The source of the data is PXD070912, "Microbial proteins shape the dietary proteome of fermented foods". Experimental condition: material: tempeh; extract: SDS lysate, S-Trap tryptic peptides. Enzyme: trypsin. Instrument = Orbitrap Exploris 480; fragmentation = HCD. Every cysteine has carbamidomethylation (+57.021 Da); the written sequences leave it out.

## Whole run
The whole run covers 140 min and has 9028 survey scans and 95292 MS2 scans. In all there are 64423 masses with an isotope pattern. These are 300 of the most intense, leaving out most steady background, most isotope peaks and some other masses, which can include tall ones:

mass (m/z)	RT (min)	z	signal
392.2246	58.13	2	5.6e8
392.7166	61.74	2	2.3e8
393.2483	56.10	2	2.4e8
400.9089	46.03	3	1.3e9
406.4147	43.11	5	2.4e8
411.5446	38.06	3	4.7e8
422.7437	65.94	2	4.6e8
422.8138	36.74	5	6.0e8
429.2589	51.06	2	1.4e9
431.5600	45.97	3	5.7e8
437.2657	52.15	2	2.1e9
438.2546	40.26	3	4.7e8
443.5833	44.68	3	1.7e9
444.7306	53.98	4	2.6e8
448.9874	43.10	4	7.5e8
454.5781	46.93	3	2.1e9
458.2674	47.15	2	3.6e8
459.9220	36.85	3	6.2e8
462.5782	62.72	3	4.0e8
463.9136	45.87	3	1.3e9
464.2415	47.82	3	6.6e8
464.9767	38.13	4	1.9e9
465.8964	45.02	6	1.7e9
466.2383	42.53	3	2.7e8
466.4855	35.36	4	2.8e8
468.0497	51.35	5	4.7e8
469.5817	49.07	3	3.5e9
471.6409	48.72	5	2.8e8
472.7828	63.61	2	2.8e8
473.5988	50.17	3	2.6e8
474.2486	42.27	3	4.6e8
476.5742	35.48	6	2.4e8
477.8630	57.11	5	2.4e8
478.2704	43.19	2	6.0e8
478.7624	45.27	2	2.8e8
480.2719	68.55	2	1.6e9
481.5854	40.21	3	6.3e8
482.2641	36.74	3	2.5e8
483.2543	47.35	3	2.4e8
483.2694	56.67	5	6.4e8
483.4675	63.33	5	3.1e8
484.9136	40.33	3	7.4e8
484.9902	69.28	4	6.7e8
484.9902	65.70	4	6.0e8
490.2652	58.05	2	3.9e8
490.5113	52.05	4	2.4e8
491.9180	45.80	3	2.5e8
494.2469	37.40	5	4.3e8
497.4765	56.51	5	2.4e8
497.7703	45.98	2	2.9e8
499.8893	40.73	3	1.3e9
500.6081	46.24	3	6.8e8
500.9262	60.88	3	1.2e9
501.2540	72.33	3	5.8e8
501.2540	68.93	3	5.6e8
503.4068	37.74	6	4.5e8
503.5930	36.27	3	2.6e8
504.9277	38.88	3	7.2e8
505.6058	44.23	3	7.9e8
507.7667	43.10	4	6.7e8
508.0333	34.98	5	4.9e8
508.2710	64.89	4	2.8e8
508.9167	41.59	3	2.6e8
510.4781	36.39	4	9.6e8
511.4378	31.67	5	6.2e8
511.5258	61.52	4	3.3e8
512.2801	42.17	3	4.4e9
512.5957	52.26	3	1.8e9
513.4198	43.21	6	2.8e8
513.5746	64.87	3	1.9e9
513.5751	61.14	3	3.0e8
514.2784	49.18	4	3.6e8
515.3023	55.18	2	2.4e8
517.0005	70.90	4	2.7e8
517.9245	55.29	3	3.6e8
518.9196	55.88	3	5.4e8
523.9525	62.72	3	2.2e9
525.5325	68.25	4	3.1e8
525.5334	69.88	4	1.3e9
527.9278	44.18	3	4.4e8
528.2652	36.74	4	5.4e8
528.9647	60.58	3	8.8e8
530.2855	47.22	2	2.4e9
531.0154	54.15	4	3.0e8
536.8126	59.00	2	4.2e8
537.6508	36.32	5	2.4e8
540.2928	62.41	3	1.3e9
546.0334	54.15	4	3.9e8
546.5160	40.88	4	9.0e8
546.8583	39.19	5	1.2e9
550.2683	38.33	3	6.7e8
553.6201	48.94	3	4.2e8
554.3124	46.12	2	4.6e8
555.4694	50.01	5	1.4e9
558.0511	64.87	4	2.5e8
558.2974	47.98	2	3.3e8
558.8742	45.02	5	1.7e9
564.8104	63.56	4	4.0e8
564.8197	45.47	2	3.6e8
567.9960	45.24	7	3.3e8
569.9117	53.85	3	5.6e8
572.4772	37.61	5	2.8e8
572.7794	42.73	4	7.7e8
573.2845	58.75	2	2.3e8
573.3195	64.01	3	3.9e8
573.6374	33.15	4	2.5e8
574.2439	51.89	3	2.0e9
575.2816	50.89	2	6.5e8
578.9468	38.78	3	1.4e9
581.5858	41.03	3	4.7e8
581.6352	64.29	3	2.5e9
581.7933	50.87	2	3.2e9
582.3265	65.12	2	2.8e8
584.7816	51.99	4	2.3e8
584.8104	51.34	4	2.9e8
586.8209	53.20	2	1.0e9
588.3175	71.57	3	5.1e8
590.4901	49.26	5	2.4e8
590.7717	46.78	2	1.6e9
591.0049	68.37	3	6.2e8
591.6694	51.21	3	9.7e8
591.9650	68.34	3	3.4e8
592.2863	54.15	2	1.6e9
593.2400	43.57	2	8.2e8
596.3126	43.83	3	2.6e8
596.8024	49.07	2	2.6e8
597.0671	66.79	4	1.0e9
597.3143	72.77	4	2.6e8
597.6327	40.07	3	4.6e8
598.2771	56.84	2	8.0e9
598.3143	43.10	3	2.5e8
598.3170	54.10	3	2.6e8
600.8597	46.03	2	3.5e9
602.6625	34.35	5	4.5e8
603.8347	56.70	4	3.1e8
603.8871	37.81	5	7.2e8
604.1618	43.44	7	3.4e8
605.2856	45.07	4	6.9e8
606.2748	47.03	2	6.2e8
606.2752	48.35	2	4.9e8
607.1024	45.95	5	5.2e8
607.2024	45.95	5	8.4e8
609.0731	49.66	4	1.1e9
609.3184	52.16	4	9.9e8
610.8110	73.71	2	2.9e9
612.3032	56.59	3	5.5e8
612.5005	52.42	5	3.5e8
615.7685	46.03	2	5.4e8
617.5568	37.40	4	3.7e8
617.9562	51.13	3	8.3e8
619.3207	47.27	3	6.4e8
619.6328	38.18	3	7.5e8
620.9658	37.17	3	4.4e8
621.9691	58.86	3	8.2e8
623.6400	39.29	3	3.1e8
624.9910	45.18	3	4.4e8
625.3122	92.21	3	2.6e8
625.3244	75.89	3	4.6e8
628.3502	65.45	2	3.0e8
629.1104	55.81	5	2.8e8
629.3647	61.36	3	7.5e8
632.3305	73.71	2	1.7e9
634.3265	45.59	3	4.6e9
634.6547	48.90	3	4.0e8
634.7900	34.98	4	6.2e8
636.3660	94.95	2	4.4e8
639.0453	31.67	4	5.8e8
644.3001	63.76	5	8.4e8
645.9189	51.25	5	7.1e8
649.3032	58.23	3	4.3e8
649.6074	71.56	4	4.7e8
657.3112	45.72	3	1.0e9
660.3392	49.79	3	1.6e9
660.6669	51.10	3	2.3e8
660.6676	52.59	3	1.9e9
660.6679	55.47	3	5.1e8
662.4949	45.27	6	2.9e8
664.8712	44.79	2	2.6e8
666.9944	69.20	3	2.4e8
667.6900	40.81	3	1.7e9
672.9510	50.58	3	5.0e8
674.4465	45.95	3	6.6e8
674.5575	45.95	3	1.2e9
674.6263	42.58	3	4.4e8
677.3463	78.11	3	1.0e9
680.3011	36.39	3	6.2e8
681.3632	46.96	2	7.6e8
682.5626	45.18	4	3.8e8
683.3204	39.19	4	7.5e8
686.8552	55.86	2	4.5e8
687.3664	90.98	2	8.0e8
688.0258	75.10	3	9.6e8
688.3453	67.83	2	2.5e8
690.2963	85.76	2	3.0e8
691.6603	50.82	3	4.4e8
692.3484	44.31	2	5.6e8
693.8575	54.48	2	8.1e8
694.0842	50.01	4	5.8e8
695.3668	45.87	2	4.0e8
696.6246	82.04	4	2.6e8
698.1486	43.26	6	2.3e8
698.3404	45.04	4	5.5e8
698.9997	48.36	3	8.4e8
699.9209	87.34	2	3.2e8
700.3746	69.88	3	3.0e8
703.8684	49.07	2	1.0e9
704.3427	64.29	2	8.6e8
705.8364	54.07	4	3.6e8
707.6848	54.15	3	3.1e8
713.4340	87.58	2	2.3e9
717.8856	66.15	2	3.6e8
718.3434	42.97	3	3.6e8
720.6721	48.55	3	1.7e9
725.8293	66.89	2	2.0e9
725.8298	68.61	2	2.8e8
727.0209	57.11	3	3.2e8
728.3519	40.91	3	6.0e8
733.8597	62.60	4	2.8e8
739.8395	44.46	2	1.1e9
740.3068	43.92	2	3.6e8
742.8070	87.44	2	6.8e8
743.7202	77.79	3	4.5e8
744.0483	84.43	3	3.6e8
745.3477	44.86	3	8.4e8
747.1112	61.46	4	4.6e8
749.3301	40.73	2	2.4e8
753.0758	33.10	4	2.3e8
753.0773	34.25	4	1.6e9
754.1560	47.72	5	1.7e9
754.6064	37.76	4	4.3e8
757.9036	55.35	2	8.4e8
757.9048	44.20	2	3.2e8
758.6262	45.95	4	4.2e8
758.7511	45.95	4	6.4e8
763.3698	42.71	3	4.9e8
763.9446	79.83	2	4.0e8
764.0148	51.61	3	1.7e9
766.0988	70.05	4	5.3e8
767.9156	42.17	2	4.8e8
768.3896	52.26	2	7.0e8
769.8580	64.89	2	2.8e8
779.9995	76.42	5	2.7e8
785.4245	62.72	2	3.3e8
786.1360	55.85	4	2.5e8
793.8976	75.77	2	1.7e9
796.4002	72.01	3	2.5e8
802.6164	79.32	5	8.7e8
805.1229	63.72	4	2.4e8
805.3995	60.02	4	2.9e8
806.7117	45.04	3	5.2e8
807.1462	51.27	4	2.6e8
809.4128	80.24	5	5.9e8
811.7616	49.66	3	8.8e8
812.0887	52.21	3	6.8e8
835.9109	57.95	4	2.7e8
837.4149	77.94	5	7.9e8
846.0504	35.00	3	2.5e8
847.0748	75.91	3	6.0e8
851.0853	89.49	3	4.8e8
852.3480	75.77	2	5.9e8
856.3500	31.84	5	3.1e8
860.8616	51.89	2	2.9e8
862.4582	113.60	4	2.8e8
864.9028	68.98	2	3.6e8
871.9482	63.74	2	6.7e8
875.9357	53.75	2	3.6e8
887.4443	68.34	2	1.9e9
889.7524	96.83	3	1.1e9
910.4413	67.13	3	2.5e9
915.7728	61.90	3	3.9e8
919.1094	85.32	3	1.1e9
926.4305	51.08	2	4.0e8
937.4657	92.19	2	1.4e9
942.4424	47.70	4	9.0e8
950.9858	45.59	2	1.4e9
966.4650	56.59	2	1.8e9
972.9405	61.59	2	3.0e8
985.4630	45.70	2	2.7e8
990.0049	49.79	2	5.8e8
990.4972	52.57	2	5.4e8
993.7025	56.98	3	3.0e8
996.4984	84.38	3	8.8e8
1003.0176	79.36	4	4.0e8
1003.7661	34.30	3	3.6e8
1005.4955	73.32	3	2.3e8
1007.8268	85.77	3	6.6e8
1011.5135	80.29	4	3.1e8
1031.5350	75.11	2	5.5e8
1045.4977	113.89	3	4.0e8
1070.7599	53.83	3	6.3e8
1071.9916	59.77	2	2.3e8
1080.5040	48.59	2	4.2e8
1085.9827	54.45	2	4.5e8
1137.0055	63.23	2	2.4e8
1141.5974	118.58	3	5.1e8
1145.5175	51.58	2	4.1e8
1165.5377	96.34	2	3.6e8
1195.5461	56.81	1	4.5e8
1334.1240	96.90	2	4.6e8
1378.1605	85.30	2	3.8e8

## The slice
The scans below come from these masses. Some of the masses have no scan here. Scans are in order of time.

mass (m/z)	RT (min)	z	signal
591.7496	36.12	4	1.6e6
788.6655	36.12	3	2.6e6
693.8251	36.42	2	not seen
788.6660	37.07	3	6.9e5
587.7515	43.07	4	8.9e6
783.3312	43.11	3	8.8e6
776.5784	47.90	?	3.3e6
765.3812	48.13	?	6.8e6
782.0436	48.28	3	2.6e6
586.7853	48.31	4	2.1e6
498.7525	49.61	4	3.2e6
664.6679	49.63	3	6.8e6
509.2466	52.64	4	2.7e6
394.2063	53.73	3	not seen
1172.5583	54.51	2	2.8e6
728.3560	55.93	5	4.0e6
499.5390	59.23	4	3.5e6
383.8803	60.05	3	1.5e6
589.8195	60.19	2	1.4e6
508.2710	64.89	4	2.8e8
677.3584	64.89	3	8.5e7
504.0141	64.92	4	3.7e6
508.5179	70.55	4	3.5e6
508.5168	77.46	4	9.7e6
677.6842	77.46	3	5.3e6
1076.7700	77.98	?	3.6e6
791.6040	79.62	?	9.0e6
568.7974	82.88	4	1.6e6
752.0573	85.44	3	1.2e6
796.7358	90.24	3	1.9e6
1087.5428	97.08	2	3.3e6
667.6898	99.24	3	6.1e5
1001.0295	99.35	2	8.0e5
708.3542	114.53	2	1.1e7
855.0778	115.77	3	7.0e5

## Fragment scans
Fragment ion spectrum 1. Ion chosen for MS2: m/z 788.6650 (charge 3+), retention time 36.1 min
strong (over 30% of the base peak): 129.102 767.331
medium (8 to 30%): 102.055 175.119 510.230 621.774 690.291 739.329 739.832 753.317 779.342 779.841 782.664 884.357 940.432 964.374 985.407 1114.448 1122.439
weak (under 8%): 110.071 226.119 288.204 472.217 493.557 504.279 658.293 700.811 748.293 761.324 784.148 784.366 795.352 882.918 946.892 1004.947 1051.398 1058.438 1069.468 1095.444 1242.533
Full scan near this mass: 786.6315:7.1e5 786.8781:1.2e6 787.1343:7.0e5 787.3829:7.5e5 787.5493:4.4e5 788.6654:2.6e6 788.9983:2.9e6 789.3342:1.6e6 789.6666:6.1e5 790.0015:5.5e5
Interpreted peaks: 175.119: y1 +R; 510.230: y4 +GYD; 753.317: y6 +NE; 884.357: y7 +M; 985.407: y8 +T; 1114.448: y9 +E; 1242.533: y10 +K; 621.774: y10++; 700.811: y12++ +SA; 946.892: y16++; 472.217: b4; 748.293: b6 +EM(+15.99); 964.374: b8 +SE; 1051.398: b9 +S; 1122.439: b10 +A; 690.291: b12++ +KE; 1095.444: b19++; 1058.438: b10-CH4SO; 767.331: precursor-CH4SO+++; 782.664: precursor-H2O+++; 102.055: immonium E
Assignment: READEM(+15.99)SESAKETMNEGYDR (confident)

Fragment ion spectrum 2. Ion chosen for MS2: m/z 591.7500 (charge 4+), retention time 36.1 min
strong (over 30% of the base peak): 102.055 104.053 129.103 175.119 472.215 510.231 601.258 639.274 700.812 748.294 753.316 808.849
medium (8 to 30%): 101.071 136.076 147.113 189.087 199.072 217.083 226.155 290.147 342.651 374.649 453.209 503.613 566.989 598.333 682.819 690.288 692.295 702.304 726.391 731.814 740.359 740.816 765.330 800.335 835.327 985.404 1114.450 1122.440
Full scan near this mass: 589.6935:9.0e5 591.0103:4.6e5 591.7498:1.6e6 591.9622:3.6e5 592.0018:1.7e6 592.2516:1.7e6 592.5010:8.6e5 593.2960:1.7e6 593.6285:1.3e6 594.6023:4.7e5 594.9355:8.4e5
Same neutral mass as scan 1, in a different charge state and at about the same time. The peaks in common include scan 1's b10, b12++, y1, y4, y6, y8, y9 and y12++.
Interpreted peaks: 175.119: y1 +R; 290.147: y2 +D; 453.209: y3 +Y; 510.231: y4 +G; 639.274: y5 +E; 753.316: y6 +N; 985.404: y8 +TM; 1114.450: y9 +E; 700.812: y12++ +SAK; 765.330: y13++ +E; 808.849: y14++ +S; 472.215: b4; 601.258: b5 +E; 748.294: b6 +M(+15.99); 374.649: b6++; 835.327: b7 +S; 1122.440: b10 +ESA; 690.288: b12++ +KE; 740.816: b13++ +T; 800.335: y14-NH3++; 731.814: b13-H2O++; 189.087: internal SE-CO; 199.072: internal SE-H2O; 217.083: internal SE; 102.055: immonium E; 104.053: immonium M; 136.076: immonium Y
Assignment: READEM(+15.99)SESAKETMNEGYDR (confident)

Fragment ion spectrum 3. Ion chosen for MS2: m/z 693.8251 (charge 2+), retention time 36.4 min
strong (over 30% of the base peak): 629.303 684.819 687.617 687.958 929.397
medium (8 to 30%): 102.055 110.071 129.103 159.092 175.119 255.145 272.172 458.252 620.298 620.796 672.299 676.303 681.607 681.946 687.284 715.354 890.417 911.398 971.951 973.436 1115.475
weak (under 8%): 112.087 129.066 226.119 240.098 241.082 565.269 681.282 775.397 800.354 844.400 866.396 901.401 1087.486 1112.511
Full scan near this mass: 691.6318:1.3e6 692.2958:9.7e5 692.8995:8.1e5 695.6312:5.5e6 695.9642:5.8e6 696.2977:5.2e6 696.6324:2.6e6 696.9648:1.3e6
Interpreted peaks: 175.119: y1 +R; 272.172: y2 +P; 458.252: y3 +W; 715.354: y5 +QE; 844.400: y6 +E; 973.436: y7 +E; 565.269: y8++ +R; 629.303: y9++ +Q; 672.299: b5; 800.354: b6 +Q; 929.397: b7 +E; 1115.475: b8 +W; 255.145: y2-NH3; 1112.511: y8-NH3; 620.298: y9-H2O++; 240.098: b2-H2O; 241.082: b2-NH3; 102.055: a1; 901.401: a7; 1087.486: a8; 684.819: precursor-H2O++; 112.087: immonium R-NH3; 159.092: immonium W; 620.796: y9-H2O++ M+1
Assignment: EQREEQEWPR (confident)

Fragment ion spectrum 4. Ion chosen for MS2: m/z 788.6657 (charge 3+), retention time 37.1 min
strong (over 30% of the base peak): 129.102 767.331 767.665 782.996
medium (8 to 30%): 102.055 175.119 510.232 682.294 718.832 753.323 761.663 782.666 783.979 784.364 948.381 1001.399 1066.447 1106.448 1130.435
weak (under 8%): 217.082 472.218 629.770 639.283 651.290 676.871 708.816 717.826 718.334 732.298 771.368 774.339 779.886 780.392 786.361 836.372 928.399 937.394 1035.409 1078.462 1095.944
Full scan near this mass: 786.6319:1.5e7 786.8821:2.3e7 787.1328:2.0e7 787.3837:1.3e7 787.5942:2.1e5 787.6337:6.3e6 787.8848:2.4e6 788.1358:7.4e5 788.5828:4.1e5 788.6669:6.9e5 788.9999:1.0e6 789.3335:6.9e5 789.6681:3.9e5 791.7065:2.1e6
Same precursor as scan 1. A modification may sit on another residue here, which would move the fragments between the two sites. Shared peaks include scan 1's b4, y1, y4 and y6.
Interpreted peaks: 175.119: y1 +R; 510.232: y4 +GYD; 639.283: y5 +E; 753.323: y6 +N; 1001.399: y8 +TM(+15.99); 1130.435: y9 +E; 629.770: y10++ +K; 708.816: y12++ +SA; 472.218: b4; 732.298: b6 +EM; 948.381: b8 +SE; 1035.409: b9 +S; 1106.448: b10 +A; 682.294: b12++ +KE; 1066.447: y9-CH4SO; 1095.944: y19-NH3++; 767.331: precursor-CH4SO+++; 782.666: precursor-H2O+++; 782.996: precursor-NH3+++; 102.055: immonium E; 767.665: precursor-CH4SO+++ M+1
Assignment: READEMSESAKETM(+15.99)NEGYDR (confident)

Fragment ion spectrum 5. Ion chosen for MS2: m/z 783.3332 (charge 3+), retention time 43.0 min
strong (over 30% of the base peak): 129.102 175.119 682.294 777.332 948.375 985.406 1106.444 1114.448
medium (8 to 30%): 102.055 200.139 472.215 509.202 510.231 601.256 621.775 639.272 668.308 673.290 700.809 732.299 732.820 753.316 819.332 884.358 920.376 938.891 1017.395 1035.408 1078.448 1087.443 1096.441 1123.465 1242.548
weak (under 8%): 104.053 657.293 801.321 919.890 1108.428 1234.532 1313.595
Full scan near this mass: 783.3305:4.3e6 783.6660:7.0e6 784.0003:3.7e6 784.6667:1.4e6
Compared with scan 2, this peptide measures about 15.99 Da lighter. Shared peaks include that scan's b5, y1, y4, y5, y6, y8, y9 and y12++. Shifted by that mass, divided by the ion's charge: that scan's b6 to 732.299, b7 to 819.332, b10 to 1106.444, b12++ to 682.294, b13++ to 732.820.
Interpreted peaks: 175.119: y1 +R; 510.231: y4 +GYD; 639.272: y5 +E; 753.316: y6 +N; 884.358: y7 +M; 985.406: y8 +T; 1114.448: y9 +E; 1242.548: y10 +K; 621.775: y10++; 657.293: y11++ +A; 700.809: y12++ +S; 938.891: y16++; 1096.441: y19++ +EAD; 472.215: b4; 601.256: b5 +E; 732.299: b6 +M; 819.332: b7 +S; 948.375: b8 +E; 1035.408: b9 +S; 1106.444: b10 +A; 1234.532: b11 +K; 682.294: b12++ +E; 732.820: b13++ +T; 919.890: b16++ +MNE; 1087.443: b19++ +GYD; 801.321: b7-H2O; 1017.395: b9-H2O; 509.202: b9-H2O++; 673.290: b12-H2O++; 920.376: a8; 1078.448: a10; 777.332: precursor-H2O+++; 200.139: internal AK; 102.055: immonium E; 104.053: immonium M
Assignment: READEMSESAKETMNEGYDR (confident)

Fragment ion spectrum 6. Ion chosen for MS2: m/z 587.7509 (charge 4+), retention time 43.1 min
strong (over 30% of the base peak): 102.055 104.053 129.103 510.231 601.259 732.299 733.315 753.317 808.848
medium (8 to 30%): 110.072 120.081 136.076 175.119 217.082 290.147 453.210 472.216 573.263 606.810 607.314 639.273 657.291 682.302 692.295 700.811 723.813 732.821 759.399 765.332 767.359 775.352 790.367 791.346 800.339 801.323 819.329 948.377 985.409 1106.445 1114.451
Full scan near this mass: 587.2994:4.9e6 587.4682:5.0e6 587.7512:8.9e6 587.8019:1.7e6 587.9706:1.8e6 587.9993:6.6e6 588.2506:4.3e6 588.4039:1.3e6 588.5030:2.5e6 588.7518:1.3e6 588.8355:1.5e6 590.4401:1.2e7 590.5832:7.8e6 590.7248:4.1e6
The same neutral mass as scan 5, at another charge and at about the same time. Recurring here: scan 5's y1, y4, y5, y6, y8, y9, y11++ and y12++.
Interpreted peaks: 175.119: y1 +R; 290.147: y2 +D; 453.210: y3 +Y; 510.231: y4 +G; 639.273: y5 +E; 753.317: y6 +N; 985.409: y8 +TM; 1114.451: y9 +E; 657.291: y11++ +AK; 700.811: y12++ +S; 765.332: y13++ +E; 808.848: y14++ +S; 472.216: b4; 601.259: b5 +E; 732.299: b6 +M; 819.329: b7 +S; 948.377: b8 +E; 1106.445: b10 +SA; 732.821: b13++ +KET; 692.295: y12-NH3++; 800.339: y14-NH3++; 801.323: b7-H2O; 723.813: b13-H2O++; 573.263: a5; 217.082: internal SE; 102.055: immonium E; 104.053: immonium M; 136.076: immonium Y
Assignment: READEMSESAKETMNEGYDR (confident)

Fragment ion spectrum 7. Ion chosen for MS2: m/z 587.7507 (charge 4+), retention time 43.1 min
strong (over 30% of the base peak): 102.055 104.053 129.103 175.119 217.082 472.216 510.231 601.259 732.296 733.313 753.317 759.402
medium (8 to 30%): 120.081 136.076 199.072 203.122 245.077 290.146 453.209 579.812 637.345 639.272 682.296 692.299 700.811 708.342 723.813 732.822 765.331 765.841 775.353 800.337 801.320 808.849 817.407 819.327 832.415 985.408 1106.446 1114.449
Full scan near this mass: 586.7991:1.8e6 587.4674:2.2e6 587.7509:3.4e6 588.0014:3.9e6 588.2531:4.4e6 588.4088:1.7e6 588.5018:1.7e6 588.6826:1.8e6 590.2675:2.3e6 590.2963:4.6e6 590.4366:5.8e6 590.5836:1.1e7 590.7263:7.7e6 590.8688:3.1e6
The same precursor as scan 6 and at about the same time. The peaks in common include scan 6's y4, y5, y6, y8, y9, y12++, y13++ and y14++.
Interpreted peaks: 175.119: y1 +R; 290.146: y2 +D; 453.209: y3 +Y; 510.231: y4 +G; 639.272: y5 +E; 753.317: y6 +N; 985.408: y8 +TM; 1114.449: y9 +E; 700.811: y12++ +SAK; 765.331: y13++ +E; 808.849: y14++ +S; 472.216: b4; 601.259: b5 +E; 732.296: b6 +M; 819.327: b7 +S; 1106.446: b10 +ESA; 682.296: b12++ +KE; 732.822: b13++ +T; 692.299: y12-NH3++; 800.337: y14-NH3++; 801.320: b7-H2O; 723.813: b13-H2O++; 199.072: internal SE-H2O; 217.082: internal SE; 245.077: internal DE; 102.055: immonium E; 104.053: immonium M; 136.076: immonium Y
Assignment: READEMSESAKETMNEGYDR (confident)

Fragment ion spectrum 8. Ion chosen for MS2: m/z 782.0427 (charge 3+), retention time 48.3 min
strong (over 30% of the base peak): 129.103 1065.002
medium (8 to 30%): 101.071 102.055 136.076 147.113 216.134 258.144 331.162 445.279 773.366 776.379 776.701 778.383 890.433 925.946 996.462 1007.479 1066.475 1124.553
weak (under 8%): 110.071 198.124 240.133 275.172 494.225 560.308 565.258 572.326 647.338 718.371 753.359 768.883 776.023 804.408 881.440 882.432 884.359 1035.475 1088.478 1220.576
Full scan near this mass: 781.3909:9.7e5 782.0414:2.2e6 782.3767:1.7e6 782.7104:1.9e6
Interpreted peaks: 147.113: y1 +K; 275.172: y2 +Q; 445.279: y4 +AV; 560.308: y5 +D; 647.338: y6 +S; 718.371: y7 +A; 881.440: y8 +Y; 996.462: y9 +D; 1124.553: y10 +K; 768.883: y14++; 804.408: y15++ +A; 890.433: y17++ +GD; 925.946: y18++ +A; 1007.479: y19++ +Y; 1065.002: y20++ +D; 216.134: b2 +SK; 331.162: b3 +D; 494.225: b4 +Y; 565.258: b5 +A; 1220.576: b12; 1035.475: b20++; 129.103: y1-H2O; 258.144: y2-NH3; 198.124: b2-H2O; 776.023: precursor-H2O+++; 776.379: precursor-NH3+++; 101.071: immonium Q; 136.076: immonium Y
Assignment: SKDYAGDAAQNVKDYASDAVQK (confident)

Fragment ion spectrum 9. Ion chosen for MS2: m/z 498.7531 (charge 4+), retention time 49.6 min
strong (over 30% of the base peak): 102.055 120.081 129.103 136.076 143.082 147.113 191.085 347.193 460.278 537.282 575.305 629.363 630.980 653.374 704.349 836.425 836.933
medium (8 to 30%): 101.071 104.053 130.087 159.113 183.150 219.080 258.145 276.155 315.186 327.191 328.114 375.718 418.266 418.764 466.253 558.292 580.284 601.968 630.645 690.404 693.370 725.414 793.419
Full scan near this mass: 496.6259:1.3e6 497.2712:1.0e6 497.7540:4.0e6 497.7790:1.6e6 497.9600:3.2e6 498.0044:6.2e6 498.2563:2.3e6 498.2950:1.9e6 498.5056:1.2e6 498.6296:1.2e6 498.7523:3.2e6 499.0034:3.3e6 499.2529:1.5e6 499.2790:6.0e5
Interpreted peaks: 147.113: y1 +K; 276.155: y2 +E; 347.193: y3 +A; 460.278: y4 +I; 575.305: y5 +D; 704.349: y6 +E; 725.414: b6; 537.282: b9++ +SFN; 129.103: y1-H2O; 130.087: y1-NH3; 258.145: y2-H2O; 101.071: immonium Q; 102.055: immonium E; 120.081: immonium F
Assignment: KHFLAQSFNTNEDIAEK (confident)

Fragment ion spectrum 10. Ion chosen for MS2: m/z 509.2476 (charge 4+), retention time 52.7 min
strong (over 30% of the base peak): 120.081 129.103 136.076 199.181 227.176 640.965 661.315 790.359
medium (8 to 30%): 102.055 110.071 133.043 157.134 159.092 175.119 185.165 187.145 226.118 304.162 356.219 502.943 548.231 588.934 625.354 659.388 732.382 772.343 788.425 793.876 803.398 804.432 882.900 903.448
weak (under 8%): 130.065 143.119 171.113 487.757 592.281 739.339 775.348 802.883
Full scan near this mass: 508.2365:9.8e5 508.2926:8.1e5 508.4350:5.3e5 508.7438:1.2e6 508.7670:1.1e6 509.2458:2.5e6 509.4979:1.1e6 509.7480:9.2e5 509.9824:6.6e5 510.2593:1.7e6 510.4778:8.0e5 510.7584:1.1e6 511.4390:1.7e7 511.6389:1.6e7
Interpreted peaks: 175.119: y1 +R; 659.388: y5; 788.425: y6 +E; 487.757: y7++ +W; 802.883: y12++; 882.900: y13++ +C; 588.934: y13+++; 640.965: y15+++ +GV; 171.113: b2 +LG; 793.876: y12-H2O++; 143.119: a2; 102.055: immonium E; 133.043: immonium C(cam); 159.092: immonium W
Assignment: LGVCKEEEDWENIEKR (confident)

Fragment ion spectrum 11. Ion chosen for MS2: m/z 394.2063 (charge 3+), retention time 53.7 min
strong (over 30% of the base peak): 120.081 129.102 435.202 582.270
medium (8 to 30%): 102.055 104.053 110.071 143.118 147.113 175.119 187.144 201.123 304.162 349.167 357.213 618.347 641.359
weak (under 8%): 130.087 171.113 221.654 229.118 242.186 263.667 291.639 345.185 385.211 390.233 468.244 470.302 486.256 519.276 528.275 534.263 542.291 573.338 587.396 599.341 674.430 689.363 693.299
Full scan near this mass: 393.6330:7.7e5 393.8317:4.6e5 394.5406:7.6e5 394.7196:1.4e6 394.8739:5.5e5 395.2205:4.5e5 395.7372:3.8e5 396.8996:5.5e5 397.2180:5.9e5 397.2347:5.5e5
Interpreted peaks: 175.119: y1 +R; 304.162: y2 +E; 435.202: y3 +M; 582.270: y4 +F; 291.639: y4++; 534.263: y8++; 242.186: b2 +LK; 357.213: b3 +D; 470.302: b4 +I; 599.341: b5 +E; 693.299: y5-H2O; 201.123: internal DI-CO; 229.118: internal DI; 486.256: internal KDIE; 102.055: immonium E; 104.053: immonium M; 120.081: immonium F
Assignment: LKDIEFMER (confident)

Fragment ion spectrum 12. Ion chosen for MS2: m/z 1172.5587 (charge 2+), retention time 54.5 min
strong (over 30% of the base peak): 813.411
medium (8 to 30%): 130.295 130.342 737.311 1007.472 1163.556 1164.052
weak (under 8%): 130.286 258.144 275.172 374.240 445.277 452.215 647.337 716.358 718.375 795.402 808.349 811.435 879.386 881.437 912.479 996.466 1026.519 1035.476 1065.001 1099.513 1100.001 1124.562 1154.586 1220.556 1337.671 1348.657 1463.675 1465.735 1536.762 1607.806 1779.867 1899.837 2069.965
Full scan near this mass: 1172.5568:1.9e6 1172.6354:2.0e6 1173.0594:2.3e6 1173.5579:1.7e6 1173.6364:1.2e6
Same neutral mass as scan 8, in a different charge state, but 6 min later. Shared peaks include that scan's y4, y6, y7, y8, y9, y10, y19++ and y20++.
Interpreted peaks: 275.172: y2 +QK; 374.240: y3 +V; 445.277: y4 +A; 647.337: y6 +SD; 718.375: y7 +A; 881.437: y8 +Y; 996.466: y9 +D; 1124.562: y10 +K; 1337.671: y12 +NV; 1465.735: y13 +Q; 1536.762: y14 +A; 1607.806: y15 +A; 1779.867: y17 +GD; 1007.472: y19++ +YA; 1065.001: y20++ +D; 737.311: b7; 808.349: b8 +A; 879.386: b9 +A; 1220.556: b12 +QNV; 1348.657: b13 +K; 1463.675: b14 +D; 1899.837: b18; 1035.476: b20++ +AV; 1099.513: b21++ +Q; 258.144: y2-NH3; 795.402: y15-H2O++; 1163.556: precursor-H2O++; 1164.052: precursor-NH3++
Assignment: SKDYAGDAAQNVKDYASDAVQK (confident)

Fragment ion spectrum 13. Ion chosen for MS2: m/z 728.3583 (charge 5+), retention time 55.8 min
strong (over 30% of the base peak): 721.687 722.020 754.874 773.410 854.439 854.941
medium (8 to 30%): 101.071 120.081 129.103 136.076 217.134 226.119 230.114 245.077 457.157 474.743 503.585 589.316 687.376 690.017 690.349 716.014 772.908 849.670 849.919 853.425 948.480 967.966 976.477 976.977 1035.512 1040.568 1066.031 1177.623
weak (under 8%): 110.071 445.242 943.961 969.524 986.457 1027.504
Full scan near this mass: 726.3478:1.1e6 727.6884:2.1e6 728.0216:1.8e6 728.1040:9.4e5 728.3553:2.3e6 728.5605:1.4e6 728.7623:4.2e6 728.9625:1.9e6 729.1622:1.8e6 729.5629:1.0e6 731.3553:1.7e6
Interpreted peaks: 445.242: y4; 948.480: y8; 474.743: y8++; 1035.512: y9 +S; 129.103: y1-H2O; 217.134: a2; 101.071: immonium Q; 110.071: immonium H; 120.081: immonium F; 136.076: immonium Y
Assignment: FPPQQQQTQPGKEHAM(+15.99)NPVPQFASPDYKPSNK (tentative)

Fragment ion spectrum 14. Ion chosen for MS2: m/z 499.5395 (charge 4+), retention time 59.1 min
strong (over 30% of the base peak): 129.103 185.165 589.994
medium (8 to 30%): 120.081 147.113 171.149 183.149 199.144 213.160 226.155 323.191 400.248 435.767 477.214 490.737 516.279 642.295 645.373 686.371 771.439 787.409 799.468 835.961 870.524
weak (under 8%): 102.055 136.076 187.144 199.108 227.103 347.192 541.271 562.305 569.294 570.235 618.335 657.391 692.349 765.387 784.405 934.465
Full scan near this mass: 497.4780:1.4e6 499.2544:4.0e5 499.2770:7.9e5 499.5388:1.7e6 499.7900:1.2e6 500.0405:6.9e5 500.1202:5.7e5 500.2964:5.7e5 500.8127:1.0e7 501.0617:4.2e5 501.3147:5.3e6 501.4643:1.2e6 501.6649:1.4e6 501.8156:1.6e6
Interpreted peaks: 645.373: y5; 323.191: y5++; 870.524: y7 +PK; 435.767: y7++; 400.248: y10+++ +SKL; 771.439: y13++ +DLD; 835.961: y14++ +E; 589.994: y15+++ +P; 569.294: b5; 102.055: immonium E; 136.076: immonium Y
Assignment: KVPEDLDSKLPKPYLPR (confident)

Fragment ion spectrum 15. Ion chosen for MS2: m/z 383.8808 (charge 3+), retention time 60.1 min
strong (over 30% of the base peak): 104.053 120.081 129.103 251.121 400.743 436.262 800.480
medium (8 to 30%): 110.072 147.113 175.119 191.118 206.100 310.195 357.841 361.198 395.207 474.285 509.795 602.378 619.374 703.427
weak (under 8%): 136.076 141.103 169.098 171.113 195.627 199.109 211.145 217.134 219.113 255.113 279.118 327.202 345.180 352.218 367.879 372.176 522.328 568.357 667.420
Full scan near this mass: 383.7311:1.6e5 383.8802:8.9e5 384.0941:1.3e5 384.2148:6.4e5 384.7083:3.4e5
Interpreted peaks: 175.119: y1 +R; 361.198: y2 +W; 474.285: y3 +I; 602.378: y4 +K; 703.427: y5 +T; 352.218: y5++; 800.480: y6 +P; 400.743: y6++; 436.262: y7++ +A; 509.795: y8++ +F; 279.118: b2 +MF; 251.121: a2; 141.103: internal AP-CO; 169.098: internal AP; 171.113: internal PT-CO; 191.118: internal FA-CO; 199.109: internal PT; 219.113: internal FA; 327.202: internal PTK; 104.053: immonium M; 120.081: immonium F
Assignment: MFAPTKIWR (confident)

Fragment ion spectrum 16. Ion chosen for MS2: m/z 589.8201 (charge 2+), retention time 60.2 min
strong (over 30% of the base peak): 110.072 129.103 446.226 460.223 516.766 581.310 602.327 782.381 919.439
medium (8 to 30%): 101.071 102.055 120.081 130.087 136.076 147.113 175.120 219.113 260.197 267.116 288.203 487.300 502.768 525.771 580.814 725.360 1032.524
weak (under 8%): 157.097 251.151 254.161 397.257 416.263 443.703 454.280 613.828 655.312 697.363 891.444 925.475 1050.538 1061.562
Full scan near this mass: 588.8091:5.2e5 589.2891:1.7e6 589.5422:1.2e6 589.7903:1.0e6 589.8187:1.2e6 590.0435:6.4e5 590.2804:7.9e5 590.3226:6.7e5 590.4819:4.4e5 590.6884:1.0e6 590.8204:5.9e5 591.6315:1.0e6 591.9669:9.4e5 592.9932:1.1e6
Interpreted peaks: 147.113: y1 +K; 260.197: y2 +L; 397.257: y3 +H; 454.280: y4 +G; 925.475: y8; 254.161: b2 +PR; 725.360: b6; 782.381: b7 +G; 919.439: b8 +H; 460.223: b8++; 1032.524: b9 +L; 516.766: b9++; 129.103: y1-H2O; 130.087: y1-NH3; 697.363: a6; 891.444: a8; 580.814: precursor-H2O++; 581.310: precursor-NH3++; 251.151: internal HL; 102.055: immonium E; 110.072: immonium H
Assignment: PRDENLGHLK (confident)

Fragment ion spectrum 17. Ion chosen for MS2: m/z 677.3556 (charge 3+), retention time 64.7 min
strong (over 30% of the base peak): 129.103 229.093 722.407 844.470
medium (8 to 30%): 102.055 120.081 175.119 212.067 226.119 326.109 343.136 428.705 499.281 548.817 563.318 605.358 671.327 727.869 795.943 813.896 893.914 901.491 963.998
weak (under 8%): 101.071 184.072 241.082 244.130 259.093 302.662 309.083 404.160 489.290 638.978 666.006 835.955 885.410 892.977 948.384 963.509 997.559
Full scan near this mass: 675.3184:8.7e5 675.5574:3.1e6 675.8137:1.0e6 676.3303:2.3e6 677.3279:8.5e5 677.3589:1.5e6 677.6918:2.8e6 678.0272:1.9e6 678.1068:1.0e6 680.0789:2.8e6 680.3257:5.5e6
Interpreted peaks: 175.119: y1 +R; 997.559: y8; 499.281: y8++; 548.817: y9++ +V; 605.358: y10++ +L; 722.407: y12++ +SF; 795.943: y13++ +F; 844.470: y14++ +P; 563.318: y14+++; 901.491: y15++ +N; 229.093: b2 +NN; 343.136: b3 +N; 835.955: y14-NH3++; 892.977: y15-NH3++; 212.067: b2-NH3; 326.109: b3-NH3; 101.071: immonium Q; 102.055: immonium E; 120.081: immonium F
Assignment: NNNPFSFLVPPKESQRR (confident)

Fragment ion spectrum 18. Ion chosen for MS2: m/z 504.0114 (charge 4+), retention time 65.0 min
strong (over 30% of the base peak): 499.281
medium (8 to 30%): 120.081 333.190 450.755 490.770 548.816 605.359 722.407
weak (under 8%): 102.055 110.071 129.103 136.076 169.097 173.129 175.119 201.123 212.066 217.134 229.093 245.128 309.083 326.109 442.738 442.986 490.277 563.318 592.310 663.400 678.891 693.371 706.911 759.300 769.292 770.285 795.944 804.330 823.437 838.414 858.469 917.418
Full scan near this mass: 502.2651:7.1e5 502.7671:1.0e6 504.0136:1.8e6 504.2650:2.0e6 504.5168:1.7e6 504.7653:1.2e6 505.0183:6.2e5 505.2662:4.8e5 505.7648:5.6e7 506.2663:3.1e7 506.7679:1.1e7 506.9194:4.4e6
Compared with scan 17, the neutral mass is about 17.03 Da lighter. Recurring here: that scan's b2, y1, y8++, y9++, y10++, y12++, y13++ and y14+++. Moved by the same mass: that scan's b3 to 326.109.
Interpreted peaks: 175.119: y1 +R; 450.755: y7++; 499.281: y8++ +P; 333.190: y8+++; 548.816: y9++ +V; 605.359: y10++ +L; 678.891: y11++ +F; 722.407: y12++ +S; 795.944: y13++ +F; 563.318: y14+++ +P; 229.093: b2 +NN; 326.109: b3 +N(-17.03); 804.330: b7; 917.418: b8 +L; 490.277: y8-H2O++; 490.770: y8-NH3++; 212.066: b2-NH3; 309.083: b3-NH3; 217.134: internal PF-CO; 245.128: internal PF; 592.310: internal PFSFL; 102.055: immonium E; 120.081: immonium F
Assignment: NNN(-17.03)PFSFLVPPKESQRR (tentative) or N(-17.03)NNPFSFLVPPKESQRR (doubtful) or NN(-17.03)NPFSFLVPPKESQRR (doubtful)

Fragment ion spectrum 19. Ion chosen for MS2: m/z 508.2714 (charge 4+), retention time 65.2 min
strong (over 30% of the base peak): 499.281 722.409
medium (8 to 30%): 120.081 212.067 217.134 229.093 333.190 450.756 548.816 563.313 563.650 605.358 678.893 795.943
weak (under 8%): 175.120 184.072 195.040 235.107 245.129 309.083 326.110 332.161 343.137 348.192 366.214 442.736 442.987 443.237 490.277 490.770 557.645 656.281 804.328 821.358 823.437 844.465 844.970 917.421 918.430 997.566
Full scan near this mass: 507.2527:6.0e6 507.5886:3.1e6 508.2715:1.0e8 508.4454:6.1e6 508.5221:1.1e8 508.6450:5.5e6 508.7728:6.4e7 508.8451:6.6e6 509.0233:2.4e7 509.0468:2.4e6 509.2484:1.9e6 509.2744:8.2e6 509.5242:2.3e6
The same neutral mass as scan 17, in a different charge state and at about the same time. Recurring here: scan 17's y1, y8++, y9++, y10++, y12++, y13++, y14++ and y14+++.
Interpreted peaks: 175.120: y1 +R; 450.756: y7++; 499.281: y8++ +P; 333.190: y8+++; 548.816: y9++ +V; 366.214: y9+++; 605.358: y10++ +L; 678.893: y11++ +F; 722.409: y12++ +S; 795.943: y13++ +F; 844.465: y14++ +P; 563.313: y14+++; 229.093: b2 +NN; 343.137: b3 +N; 821.358: b7; 490.277: y8-H2O++; 490.770: y8-NH3++; 212.067: b2-NH3; 326.110: b3-NH3; 656.281: b6-H2O; 804.328: b7-NH3; 917.421: b8-NH3; 217.134: internal PF-CO; 235.107: internal FS; 245.129: internal PF; 332.161: internal PFS; 348.192: internal SFL; 120.081: immonium F; 563.650: y14+++ M+1; 844.970: y14++ M+1; 918.430: b8-NH3 M+1
Assignment: NNNPFSFLVPPKESQRR (confident)

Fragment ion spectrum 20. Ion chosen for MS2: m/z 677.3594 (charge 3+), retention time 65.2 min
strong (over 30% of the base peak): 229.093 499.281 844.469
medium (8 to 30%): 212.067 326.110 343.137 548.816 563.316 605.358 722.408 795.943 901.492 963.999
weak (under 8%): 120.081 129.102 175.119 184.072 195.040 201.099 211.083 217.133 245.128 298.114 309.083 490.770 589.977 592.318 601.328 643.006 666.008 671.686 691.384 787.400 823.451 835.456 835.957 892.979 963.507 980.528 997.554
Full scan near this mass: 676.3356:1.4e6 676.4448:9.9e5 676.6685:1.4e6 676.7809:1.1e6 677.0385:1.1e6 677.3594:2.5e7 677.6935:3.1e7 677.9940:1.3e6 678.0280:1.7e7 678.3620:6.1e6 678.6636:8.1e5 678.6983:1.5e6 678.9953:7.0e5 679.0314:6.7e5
The same neutral mass as scan 19, at another charge and at about the same time. Shared peaks include that scan's y1, y8++, y9++, y10++, y12++, y13++, y14++ and y14+++.
Interpreted peaks: 175.119: y1 +R; 997.554: y8; 499.281: y8++; 548.816: y9++ +V; 605.358: y10++ +L; 722.408: y12++ +SF; 795.943: y13++ +F; 844.469: y14++ +P; 563.316: y14+++; 901.492: y15++ +N; 601.328: y15+++; 229.093: b2 +NN; 343.137: b3 +N; 980.528: y8-NH3; 490.770: y8-NH3++; 835.456: y14-H2O++; 835.957: y14-NH3++; 892.979: y15-NH3++; 211.083: b2-H2O; 212.067: b2-NH3; 326.110: b3-NH3; 201.099: a2; 671.686: precursor-NH3+++; 217.133: internal PF-CO; 245.128: internal PF; 592.318: internal PFSFL; 691.384: internal PFSFLV; 120.081: immonium F
Assignment: NNNPFSFLVPPKESQRR (confident)

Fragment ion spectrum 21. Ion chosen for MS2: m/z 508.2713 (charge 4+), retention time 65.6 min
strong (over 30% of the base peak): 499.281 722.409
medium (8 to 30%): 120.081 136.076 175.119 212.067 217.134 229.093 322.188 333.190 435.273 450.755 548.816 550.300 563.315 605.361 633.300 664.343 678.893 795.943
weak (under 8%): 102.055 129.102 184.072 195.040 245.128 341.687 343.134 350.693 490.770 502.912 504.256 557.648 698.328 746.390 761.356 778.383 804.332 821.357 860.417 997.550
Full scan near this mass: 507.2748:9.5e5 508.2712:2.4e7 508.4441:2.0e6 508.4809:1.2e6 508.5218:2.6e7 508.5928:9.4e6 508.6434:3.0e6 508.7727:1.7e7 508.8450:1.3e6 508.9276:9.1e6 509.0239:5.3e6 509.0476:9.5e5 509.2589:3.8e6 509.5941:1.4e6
Same neutral mass as scan 20, in a different charge state and at about the same time. Recurring here: scan 20's y1, y8, y8++, y9++, y10++, y12++, y13++ and y14+++.
Interpreted peaks: 175.119: y1 +R; 450.755: y7++; 997.550: y8 +P; 499.281: y8++; 333.190: y8+++; 548.816: y9++ +V; 605.361: y10++ +L; 678.893: y11++ +F; 722.409: y12++ +S; 795.943: y13++ +F; 563.315: y14+++ +P; 229.093: b2 +NN; 343.134: b3 +N; 821.357: b7; 490.770: y8-NH3++; 212.067: b2-NH3; 804.332: b7-NH3; 217.134: internal PF-CO; 245.128: internal PF; 102.055: immonium E; 120.081: immonium F
Assignment: NNNPFSFLVPPKESQRR (confident)
Probably co-isolated: ARFEELNIDLFR (3+, m/z 508.27): 322.188: y2; 435.273: y3; 504.256: b4; 550.300: y4; 633.300: b5; 746.390: b6

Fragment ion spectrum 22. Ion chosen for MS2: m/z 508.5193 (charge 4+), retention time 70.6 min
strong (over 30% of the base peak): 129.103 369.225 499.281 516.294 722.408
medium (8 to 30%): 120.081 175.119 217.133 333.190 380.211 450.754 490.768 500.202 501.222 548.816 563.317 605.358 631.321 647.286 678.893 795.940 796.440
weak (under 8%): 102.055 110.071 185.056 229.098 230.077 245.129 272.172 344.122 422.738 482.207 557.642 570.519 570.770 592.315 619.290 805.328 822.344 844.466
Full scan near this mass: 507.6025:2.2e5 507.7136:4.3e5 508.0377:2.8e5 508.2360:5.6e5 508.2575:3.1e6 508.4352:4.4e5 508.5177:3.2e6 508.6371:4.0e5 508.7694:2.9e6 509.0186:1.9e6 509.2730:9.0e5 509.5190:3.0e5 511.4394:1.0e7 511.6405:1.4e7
Compared with scan 19, the neutral mass is about 0.99 Da heavier. Recurring here: that scan's y8+++, y9++, y10++, y11++, y12++, y13++, y14++ and y14+++. Moved by the same mass: that scan's b3 to 344.122, b7 to 822.344.
Interpreted peaks: 175.119: y1 +R; 450.754: y7++; 499.281: y8++ +P; 333.190: y8+++; 548.816: y9++ +V; 605.358: y10++ +L; 678.893: y11++ +F; 722.408: y12++ +S; 795.940: y13++ +F; 844.466: y14++ +P; 563.317: y14+++; 422.738: y14++++; 230.077: b2 +NN(+0.98); 344.122: b3 +N; 822.344: b7; 490.768: y8-NH3++; 217.133: internal PF-CO; 245.129: internal PF; 592.315: internal PFSFL; 102.055: immonium E; 120.081: immonium F; 796.440: y13++ M+1
Assignment: NN(+0.98)NPFSFLVPPKESQRR (tentative) or N(+0.98)NNPFSFLVPPKESQRR (tentative)

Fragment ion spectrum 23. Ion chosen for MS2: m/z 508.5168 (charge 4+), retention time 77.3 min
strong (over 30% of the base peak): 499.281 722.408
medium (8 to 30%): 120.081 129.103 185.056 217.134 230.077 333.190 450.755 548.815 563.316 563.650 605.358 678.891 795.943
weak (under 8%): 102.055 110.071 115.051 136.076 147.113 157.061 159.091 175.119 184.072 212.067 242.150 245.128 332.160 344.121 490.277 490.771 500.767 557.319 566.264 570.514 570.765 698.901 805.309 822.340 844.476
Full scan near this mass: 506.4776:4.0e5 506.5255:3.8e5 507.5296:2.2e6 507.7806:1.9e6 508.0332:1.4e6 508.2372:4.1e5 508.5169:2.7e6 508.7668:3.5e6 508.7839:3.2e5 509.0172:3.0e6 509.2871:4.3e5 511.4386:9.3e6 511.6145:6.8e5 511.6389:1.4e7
Compared with scan 19, this peptide measures about 0.98 Da heavier. The peaks in common include that scan's y8+++, y9++, y10++, y11++, y12++, y13++, y14++ and y14+++. Moved by the same mass: that scan's b2 to 230.077, b3 to 344.121, b7 to 822.340.
Interpreted peaks: 175.119: y1 +R; 450.755: y7++; 499.281: y8++ +P; 333.190: y8+++; 548.815: y9++ +V; 605.358: y10++ +L; 678.891: y11++ +F; 722.408: y12++ +S; 795.943: y13++ +F; 844.476: y14++ +P; 563.316: y14+++; 230.077: b2 +NN(+0.98); 344.121: b3 +N; 822.340: b7; 490.277: y8-H2O++; 490.771: y8-NH3++; 212.067: b2-H2O; 805.309: b7-NH3; 217.134: internal PF-CO; 245.128: internal PF; 332.160: internal PFS; 102.055: immonium E; 120.081: immonium F; 563.650: y14+++ M+1
Assignment: NN(+0.98)NPFSFLVPPKESQRR (tentative) or N(+0.98)NNPFSFLVPPKESQRR (tentative) or NNN(+0.98)PFSFLVPPKESQRR (doubtful)

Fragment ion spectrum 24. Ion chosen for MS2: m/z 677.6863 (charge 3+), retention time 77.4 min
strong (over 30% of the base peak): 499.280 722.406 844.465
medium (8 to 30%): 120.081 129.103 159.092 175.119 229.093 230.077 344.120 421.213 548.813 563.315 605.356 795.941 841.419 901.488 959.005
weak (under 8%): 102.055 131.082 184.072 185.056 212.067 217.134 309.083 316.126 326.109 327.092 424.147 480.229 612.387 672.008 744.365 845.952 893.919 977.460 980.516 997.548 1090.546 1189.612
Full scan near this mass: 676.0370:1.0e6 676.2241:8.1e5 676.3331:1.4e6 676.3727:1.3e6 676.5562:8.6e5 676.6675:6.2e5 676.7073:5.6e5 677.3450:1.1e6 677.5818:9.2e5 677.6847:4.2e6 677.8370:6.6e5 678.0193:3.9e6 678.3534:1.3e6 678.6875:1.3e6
Compared with scan 19, this peptide measures about 0.98 Da heavier. Shared peaks include that scan's y1, y8++, y9++, y10++, y12++, y13++, y14++ and y14+++. Moved by the same mass: that scan's b2 to 230.077, b3 to 344.120.
Interpreted peaks: 175.119: y1 +R; 997.548: y8; 499.280: y8++; 548.813: y9++ +V; 605.356: y10++ +L; 722.406: y12++ +SF; 795.941: y13++ +F; 844.465: y14++ +P; 563.315: y14+++; 901.488: y15++ +N; 959.005: y16++ +N(+0.98); 230.077: b2 +NN(+0.98); 344.120: b3 +N; 212.067: b2-H2O; 326.109: b3-H2O; 327.092: b3-NH3; 424.147: b4-NH3; 316.126: a3; 672.008: precursor-NH3+++; 102.055: immonium E; 120.081: immonium F
Assignment: NN(+0.98)NPFSFLVPPKESQRR (fairly confident) or N(+0.98)NNPFSFLVPPKESQRR (doubtful)

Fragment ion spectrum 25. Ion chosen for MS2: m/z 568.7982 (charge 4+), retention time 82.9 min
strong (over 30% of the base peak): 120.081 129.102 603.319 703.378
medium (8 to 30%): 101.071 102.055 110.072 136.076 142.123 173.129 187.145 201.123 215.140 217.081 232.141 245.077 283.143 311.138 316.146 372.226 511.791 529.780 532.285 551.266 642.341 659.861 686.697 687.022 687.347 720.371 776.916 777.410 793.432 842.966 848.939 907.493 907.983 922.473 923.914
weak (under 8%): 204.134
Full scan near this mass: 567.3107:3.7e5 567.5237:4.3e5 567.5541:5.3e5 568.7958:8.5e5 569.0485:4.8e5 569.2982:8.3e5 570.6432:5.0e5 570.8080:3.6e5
Interpreted peaks: 204.134: y2 +GK; 529.780: y9++; 603.319: y10++ +F; 659.861: y11++ +I; 703.378: y12++ +S; 776.916: y13++ +F; 848.939: y15++ +GS; 922.473: y16++ +F; 720.371: y19+++ +SDL; 201.123: b2 +LS; 129.102: y1-H2O; 173.129: a2; 101.071: immonium Q; 102.055: immonium E; 120.081: immonium F
Assignment: LSDLFGSFSIFSQREEPKGK (confident)

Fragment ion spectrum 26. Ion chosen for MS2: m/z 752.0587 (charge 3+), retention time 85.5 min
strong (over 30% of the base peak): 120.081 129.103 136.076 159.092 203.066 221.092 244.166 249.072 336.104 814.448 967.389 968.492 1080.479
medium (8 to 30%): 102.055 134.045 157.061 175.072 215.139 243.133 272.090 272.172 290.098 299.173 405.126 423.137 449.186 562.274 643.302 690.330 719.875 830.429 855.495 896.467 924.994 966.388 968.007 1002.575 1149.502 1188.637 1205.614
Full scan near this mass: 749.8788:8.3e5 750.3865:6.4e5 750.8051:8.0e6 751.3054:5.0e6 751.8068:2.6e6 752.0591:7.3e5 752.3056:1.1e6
Interpreted peaks: 244.166: y2 +PK; 855.495: y8; 1188.637: y10 +WF; 814.448: y14++; 968.007: y17++ +SGY; 221.092: b2 +YG; 129.103: y1-H2O; 102.055: immonium E; 120.081: immonium F; 136.076: immonium Y; 159.092: immonium W
Assignment: YGVSGYPTIQWFPKGSLEPK (fairly confident)
Probably co-isolated: FGPM(+15.99)IQCDLSSDD (2+, m/z 750.81): 134.045: y1; 249.072: y2; 336.104: y3; 423.137: y4; 449.186: b4; 562.274: b5; 690.330: b6

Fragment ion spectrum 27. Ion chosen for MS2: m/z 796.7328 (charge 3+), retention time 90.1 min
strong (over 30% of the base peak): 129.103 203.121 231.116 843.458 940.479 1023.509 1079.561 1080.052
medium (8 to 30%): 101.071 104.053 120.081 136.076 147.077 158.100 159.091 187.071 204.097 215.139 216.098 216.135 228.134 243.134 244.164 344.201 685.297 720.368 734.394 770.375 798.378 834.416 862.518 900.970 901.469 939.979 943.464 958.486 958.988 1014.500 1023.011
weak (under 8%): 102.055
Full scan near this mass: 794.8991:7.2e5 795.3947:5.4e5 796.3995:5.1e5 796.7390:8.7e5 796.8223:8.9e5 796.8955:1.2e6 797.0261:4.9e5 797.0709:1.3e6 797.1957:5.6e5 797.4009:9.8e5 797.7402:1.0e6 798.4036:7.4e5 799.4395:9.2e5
Interpreted peaks: 834.416: y8; 843.458: y16++; 900.970: y17++ +D; 958.486: y18++ +D; 1023.011: y19++ +E; 231.116: b2 +MV; 344.201: b3 +L; 102.055: y1-H2O; 1014.500: y19-NH3++; 203.121: a2; 187.071: internal AD; 215.139: internal LE-CO; 216.135: internal SK; 243.134: internal LE; 101.071: immonium Q; 104.053: immonium M; 901.469: y17++ M+1; 958.988: y18++ M+1; 1023.509: y19++ M+1
Assignment: MVLEDDPNSLLQKAADLEASKT (fairly confident)

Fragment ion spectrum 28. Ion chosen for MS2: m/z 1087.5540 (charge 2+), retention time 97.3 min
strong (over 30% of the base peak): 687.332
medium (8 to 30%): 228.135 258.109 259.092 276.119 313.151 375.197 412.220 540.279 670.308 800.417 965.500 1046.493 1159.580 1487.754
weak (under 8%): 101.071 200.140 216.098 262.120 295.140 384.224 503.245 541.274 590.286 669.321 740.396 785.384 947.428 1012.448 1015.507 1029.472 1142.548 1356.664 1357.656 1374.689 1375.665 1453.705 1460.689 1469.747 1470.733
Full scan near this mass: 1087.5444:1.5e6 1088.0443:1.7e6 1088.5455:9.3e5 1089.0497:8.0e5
Interpreted peaks: 276.119: y2 +QE; 503.245: y4 +QV; 687.332: y6 +PS; 800.417: y7 +I; 1015.507: y9 +SQ; 262.120: b2 +NF; 947.428: b9; 1046.493: b10 +V; 1159.580: b11 +I; 1487.754: b14 +SQI; 258.109: y2-H2O; 259.092: y2-NH3; 669.321: y6-H2O; 670.308: y6-NH3; 1029.472: b10-NH3; 1142.548: b11-NH3; 1356.664: b13-H2O; 1357.656: b13-NH3; 1469.747: b14-H2O; 1470.733: b14-NH3; 200.140: internal QV-CO; 216.098: internal SQ; 228.135: internal QV; 295.140: internal PSQ-H2O; 313.151: internal PSQ; 412.220: internal PSQV; 540.279: internal PSQVQ; 101.071: immonium Q
Assignment: NFLAGSQDNVISQIPSQVQE (fairly confident)

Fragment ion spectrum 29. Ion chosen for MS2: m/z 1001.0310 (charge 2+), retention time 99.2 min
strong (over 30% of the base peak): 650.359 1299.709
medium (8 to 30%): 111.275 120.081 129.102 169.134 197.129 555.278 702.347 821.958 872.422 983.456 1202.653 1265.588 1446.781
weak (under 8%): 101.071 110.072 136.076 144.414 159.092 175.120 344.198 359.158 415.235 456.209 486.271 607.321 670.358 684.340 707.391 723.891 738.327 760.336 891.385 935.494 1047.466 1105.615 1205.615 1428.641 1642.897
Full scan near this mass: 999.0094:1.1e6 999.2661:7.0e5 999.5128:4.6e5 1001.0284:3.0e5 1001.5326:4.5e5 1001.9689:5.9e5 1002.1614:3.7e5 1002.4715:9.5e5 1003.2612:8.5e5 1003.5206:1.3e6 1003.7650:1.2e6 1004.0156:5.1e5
Interpreted peaks: 175.120: y1 +R; 707.391: y6; 935.494: y8 +ID; 1105.615: y10 +GI; 1202.653: y11 +P; 1299.709: y12 +P; 650.359: y12++; 1446.781: y13 +F; 723.891: y13++; 1642.897: y15 +PV; 821.958: y15++; 359.158: b4; 456.209: b5 +P; 555.278: b6 +V; 702.347: b7 +F; 684.340: b7-H2O; 169.134: internal PV-CO; 197.129: internal PV; 344.198: internal PVF; 101.071: immonium Q; 120.081: immonium F; 136.076: immonium Y
Assignment: AATDPVFPPGIIDAYGIQR (confident)

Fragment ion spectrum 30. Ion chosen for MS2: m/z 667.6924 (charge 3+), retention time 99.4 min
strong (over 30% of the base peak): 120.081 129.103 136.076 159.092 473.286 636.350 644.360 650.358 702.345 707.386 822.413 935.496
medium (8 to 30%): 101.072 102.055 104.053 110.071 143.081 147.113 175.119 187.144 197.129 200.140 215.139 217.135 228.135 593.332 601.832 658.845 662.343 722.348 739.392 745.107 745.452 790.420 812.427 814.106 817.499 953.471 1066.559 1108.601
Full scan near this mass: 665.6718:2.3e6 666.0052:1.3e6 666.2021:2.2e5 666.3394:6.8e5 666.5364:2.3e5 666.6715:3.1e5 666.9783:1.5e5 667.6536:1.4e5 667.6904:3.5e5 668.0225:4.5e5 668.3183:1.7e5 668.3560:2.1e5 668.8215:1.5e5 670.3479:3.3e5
The same neutral mass as scan 29, in a different charge state and at about the same time. Recurring here: that scan's b7, y1, y6, y8 and y12++.
Interpreted peaks: 175.119: y1 +R; 473.286: y4 +GIQ; 636.350: y5 +Y; 707.386: y6 +A; 822.413: y7 +D; 935.496: y8 +I; 601.832: y11++ +PGI; 650.358: y12++ +P; 143.081: b2 +AA; 702.345: b7; 953.471: b10 +PPG; 1066.559: b11 +I; 197.129: internal PV; 593.332: internal PPGIID; 101.072: immonium Q; 120.081: immonium F; 136.076: immonium Y
Assignment: AATDPVFPPGIIDAYGIQR (fairly confident)

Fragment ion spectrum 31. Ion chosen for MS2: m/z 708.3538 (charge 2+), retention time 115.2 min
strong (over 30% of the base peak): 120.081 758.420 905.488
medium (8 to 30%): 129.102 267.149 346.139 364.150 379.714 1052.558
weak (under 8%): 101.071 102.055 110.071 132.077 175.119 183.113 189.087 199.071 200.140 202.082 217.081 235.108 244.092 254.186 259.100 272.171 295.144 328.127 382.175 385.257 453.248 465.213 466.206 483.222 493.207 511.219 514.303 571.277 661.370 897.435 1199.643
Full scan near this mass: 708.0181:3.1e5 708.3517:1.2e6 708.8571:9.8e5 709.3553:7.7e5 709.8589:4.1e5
Interpreted peaks: 175.119: y1 +R; 272.171: y2 +P; 385.257: y3 +L; 514.303: y4 +E; 661.370: y5 +F; 758.420: y6 +P; 379.714: y6++; 905.488: y7 +F; 453.248: y7++; 1052.558: y8 +F; 217.081: b2 +ES; 364.150: b3 +F; 511.219: b4 +F; 199.071: b2-H2O; 346.139: b3-H2O; 493.207: b4-H2O; 102.055: a1; 189.087: a2; 483.222: a4; 235.108: internal SF; 267.149: internal FF-CO; 295.144: internal FF; 382.175: internal SFF; 120.081: immonium F
Assignment: ESFFFPFELPR (confident)

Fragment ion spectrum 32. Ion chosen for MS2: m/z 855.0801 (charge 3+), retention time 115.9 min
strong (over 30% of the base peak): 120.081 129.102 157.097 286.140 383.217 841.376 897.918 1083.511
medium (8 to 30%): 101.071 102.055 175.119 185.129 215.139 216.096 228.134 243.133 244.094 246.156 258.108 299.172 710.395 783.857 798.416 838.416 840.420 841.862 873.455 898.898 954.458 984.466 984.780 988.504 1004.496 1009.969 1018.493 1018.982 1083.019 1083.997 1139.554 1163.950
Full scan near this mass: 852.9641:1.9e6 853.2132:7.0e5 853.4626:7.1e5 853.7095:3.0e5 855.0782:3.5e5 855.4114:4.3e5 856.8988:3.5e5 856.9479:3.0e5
Interpreted peaks: none
Assignment: no confident match

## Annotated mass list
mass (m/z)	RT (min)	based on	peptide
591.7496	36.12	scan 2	READEM(+15.99)SESAKETMNEGYDR
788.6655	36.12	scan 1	READEM(+15.99)SESAKETMNEGYDR
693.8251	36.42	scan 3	EQREEQEWPR
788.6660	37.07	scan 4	READEMSESAKETM(+15.99)NEGYDR
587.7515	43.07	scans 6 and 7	READEMSESAKETMNEGYDR
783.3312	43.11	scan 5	READEMSESAKETMNEGYDR
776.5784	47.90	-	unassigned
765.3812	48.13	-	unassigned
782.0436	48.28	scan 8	SKDYAGDAAQNVKDYASDAVQK
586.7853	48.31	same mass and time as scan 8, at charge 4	SKDYAGDAAQNVKDYASDAVQK
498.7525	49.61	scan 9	KHFLAQSFNTNEDIAEK
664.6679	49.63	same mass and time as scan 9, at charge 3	KHFLAQSFNTNEDIAEK
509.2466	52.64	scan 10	LGVCKEEEDWENIEKR
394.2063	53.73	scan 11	LKDIEFMER
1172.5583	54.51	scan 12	SKDYAGDAAQNVKDYASDAVQK
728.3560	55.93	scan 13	FPPQQQQTQPGKEHAM(+15.99)NPVPQFASPDYKPSNK (uncertain)
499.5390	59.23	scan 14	KVPEDLDSKLPKPYLPR
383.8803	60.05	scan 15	MFAPTKIWR
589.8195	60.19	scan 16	PRDENLGHLK
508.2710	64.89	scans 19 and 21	NNNPFSFLVPPKESQRR
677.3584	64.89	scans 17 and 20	NNNPFSFLVPPKESQRR
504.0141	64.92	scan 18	NNN(-17.03)PFSFLVPPKESQRR (uncertain)
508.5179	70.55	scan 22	NN(+0.98)NPFSFLVPPKESQRR (site uncertain)
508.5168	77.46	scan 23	NN(+0.98)NPFSFLVPPKESQRR (site uncertain)
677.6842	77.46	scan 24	NN(+0.98)NPFSFLVPPKESQRR (site uncertain)
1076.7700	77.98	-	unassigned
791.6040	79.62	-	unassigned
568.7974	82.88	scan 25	LSDLFGSFSIFSQREEPKGK
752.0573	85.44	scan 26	YGVSGYPTIQWFPKGSLEPK
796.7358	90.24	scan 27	MVLEDDPNSLLQKAADLEASKT
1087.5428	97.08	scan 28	NFLAGSQDNVISQIPSQVQE
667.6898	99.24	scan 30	AATDPVFPPGIIDAYGIQR
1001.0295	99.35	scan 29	AATDPVFPPGIIDAYGIQR
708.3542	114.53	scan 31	ESFFFPFELPR
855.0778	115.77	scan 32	unassigned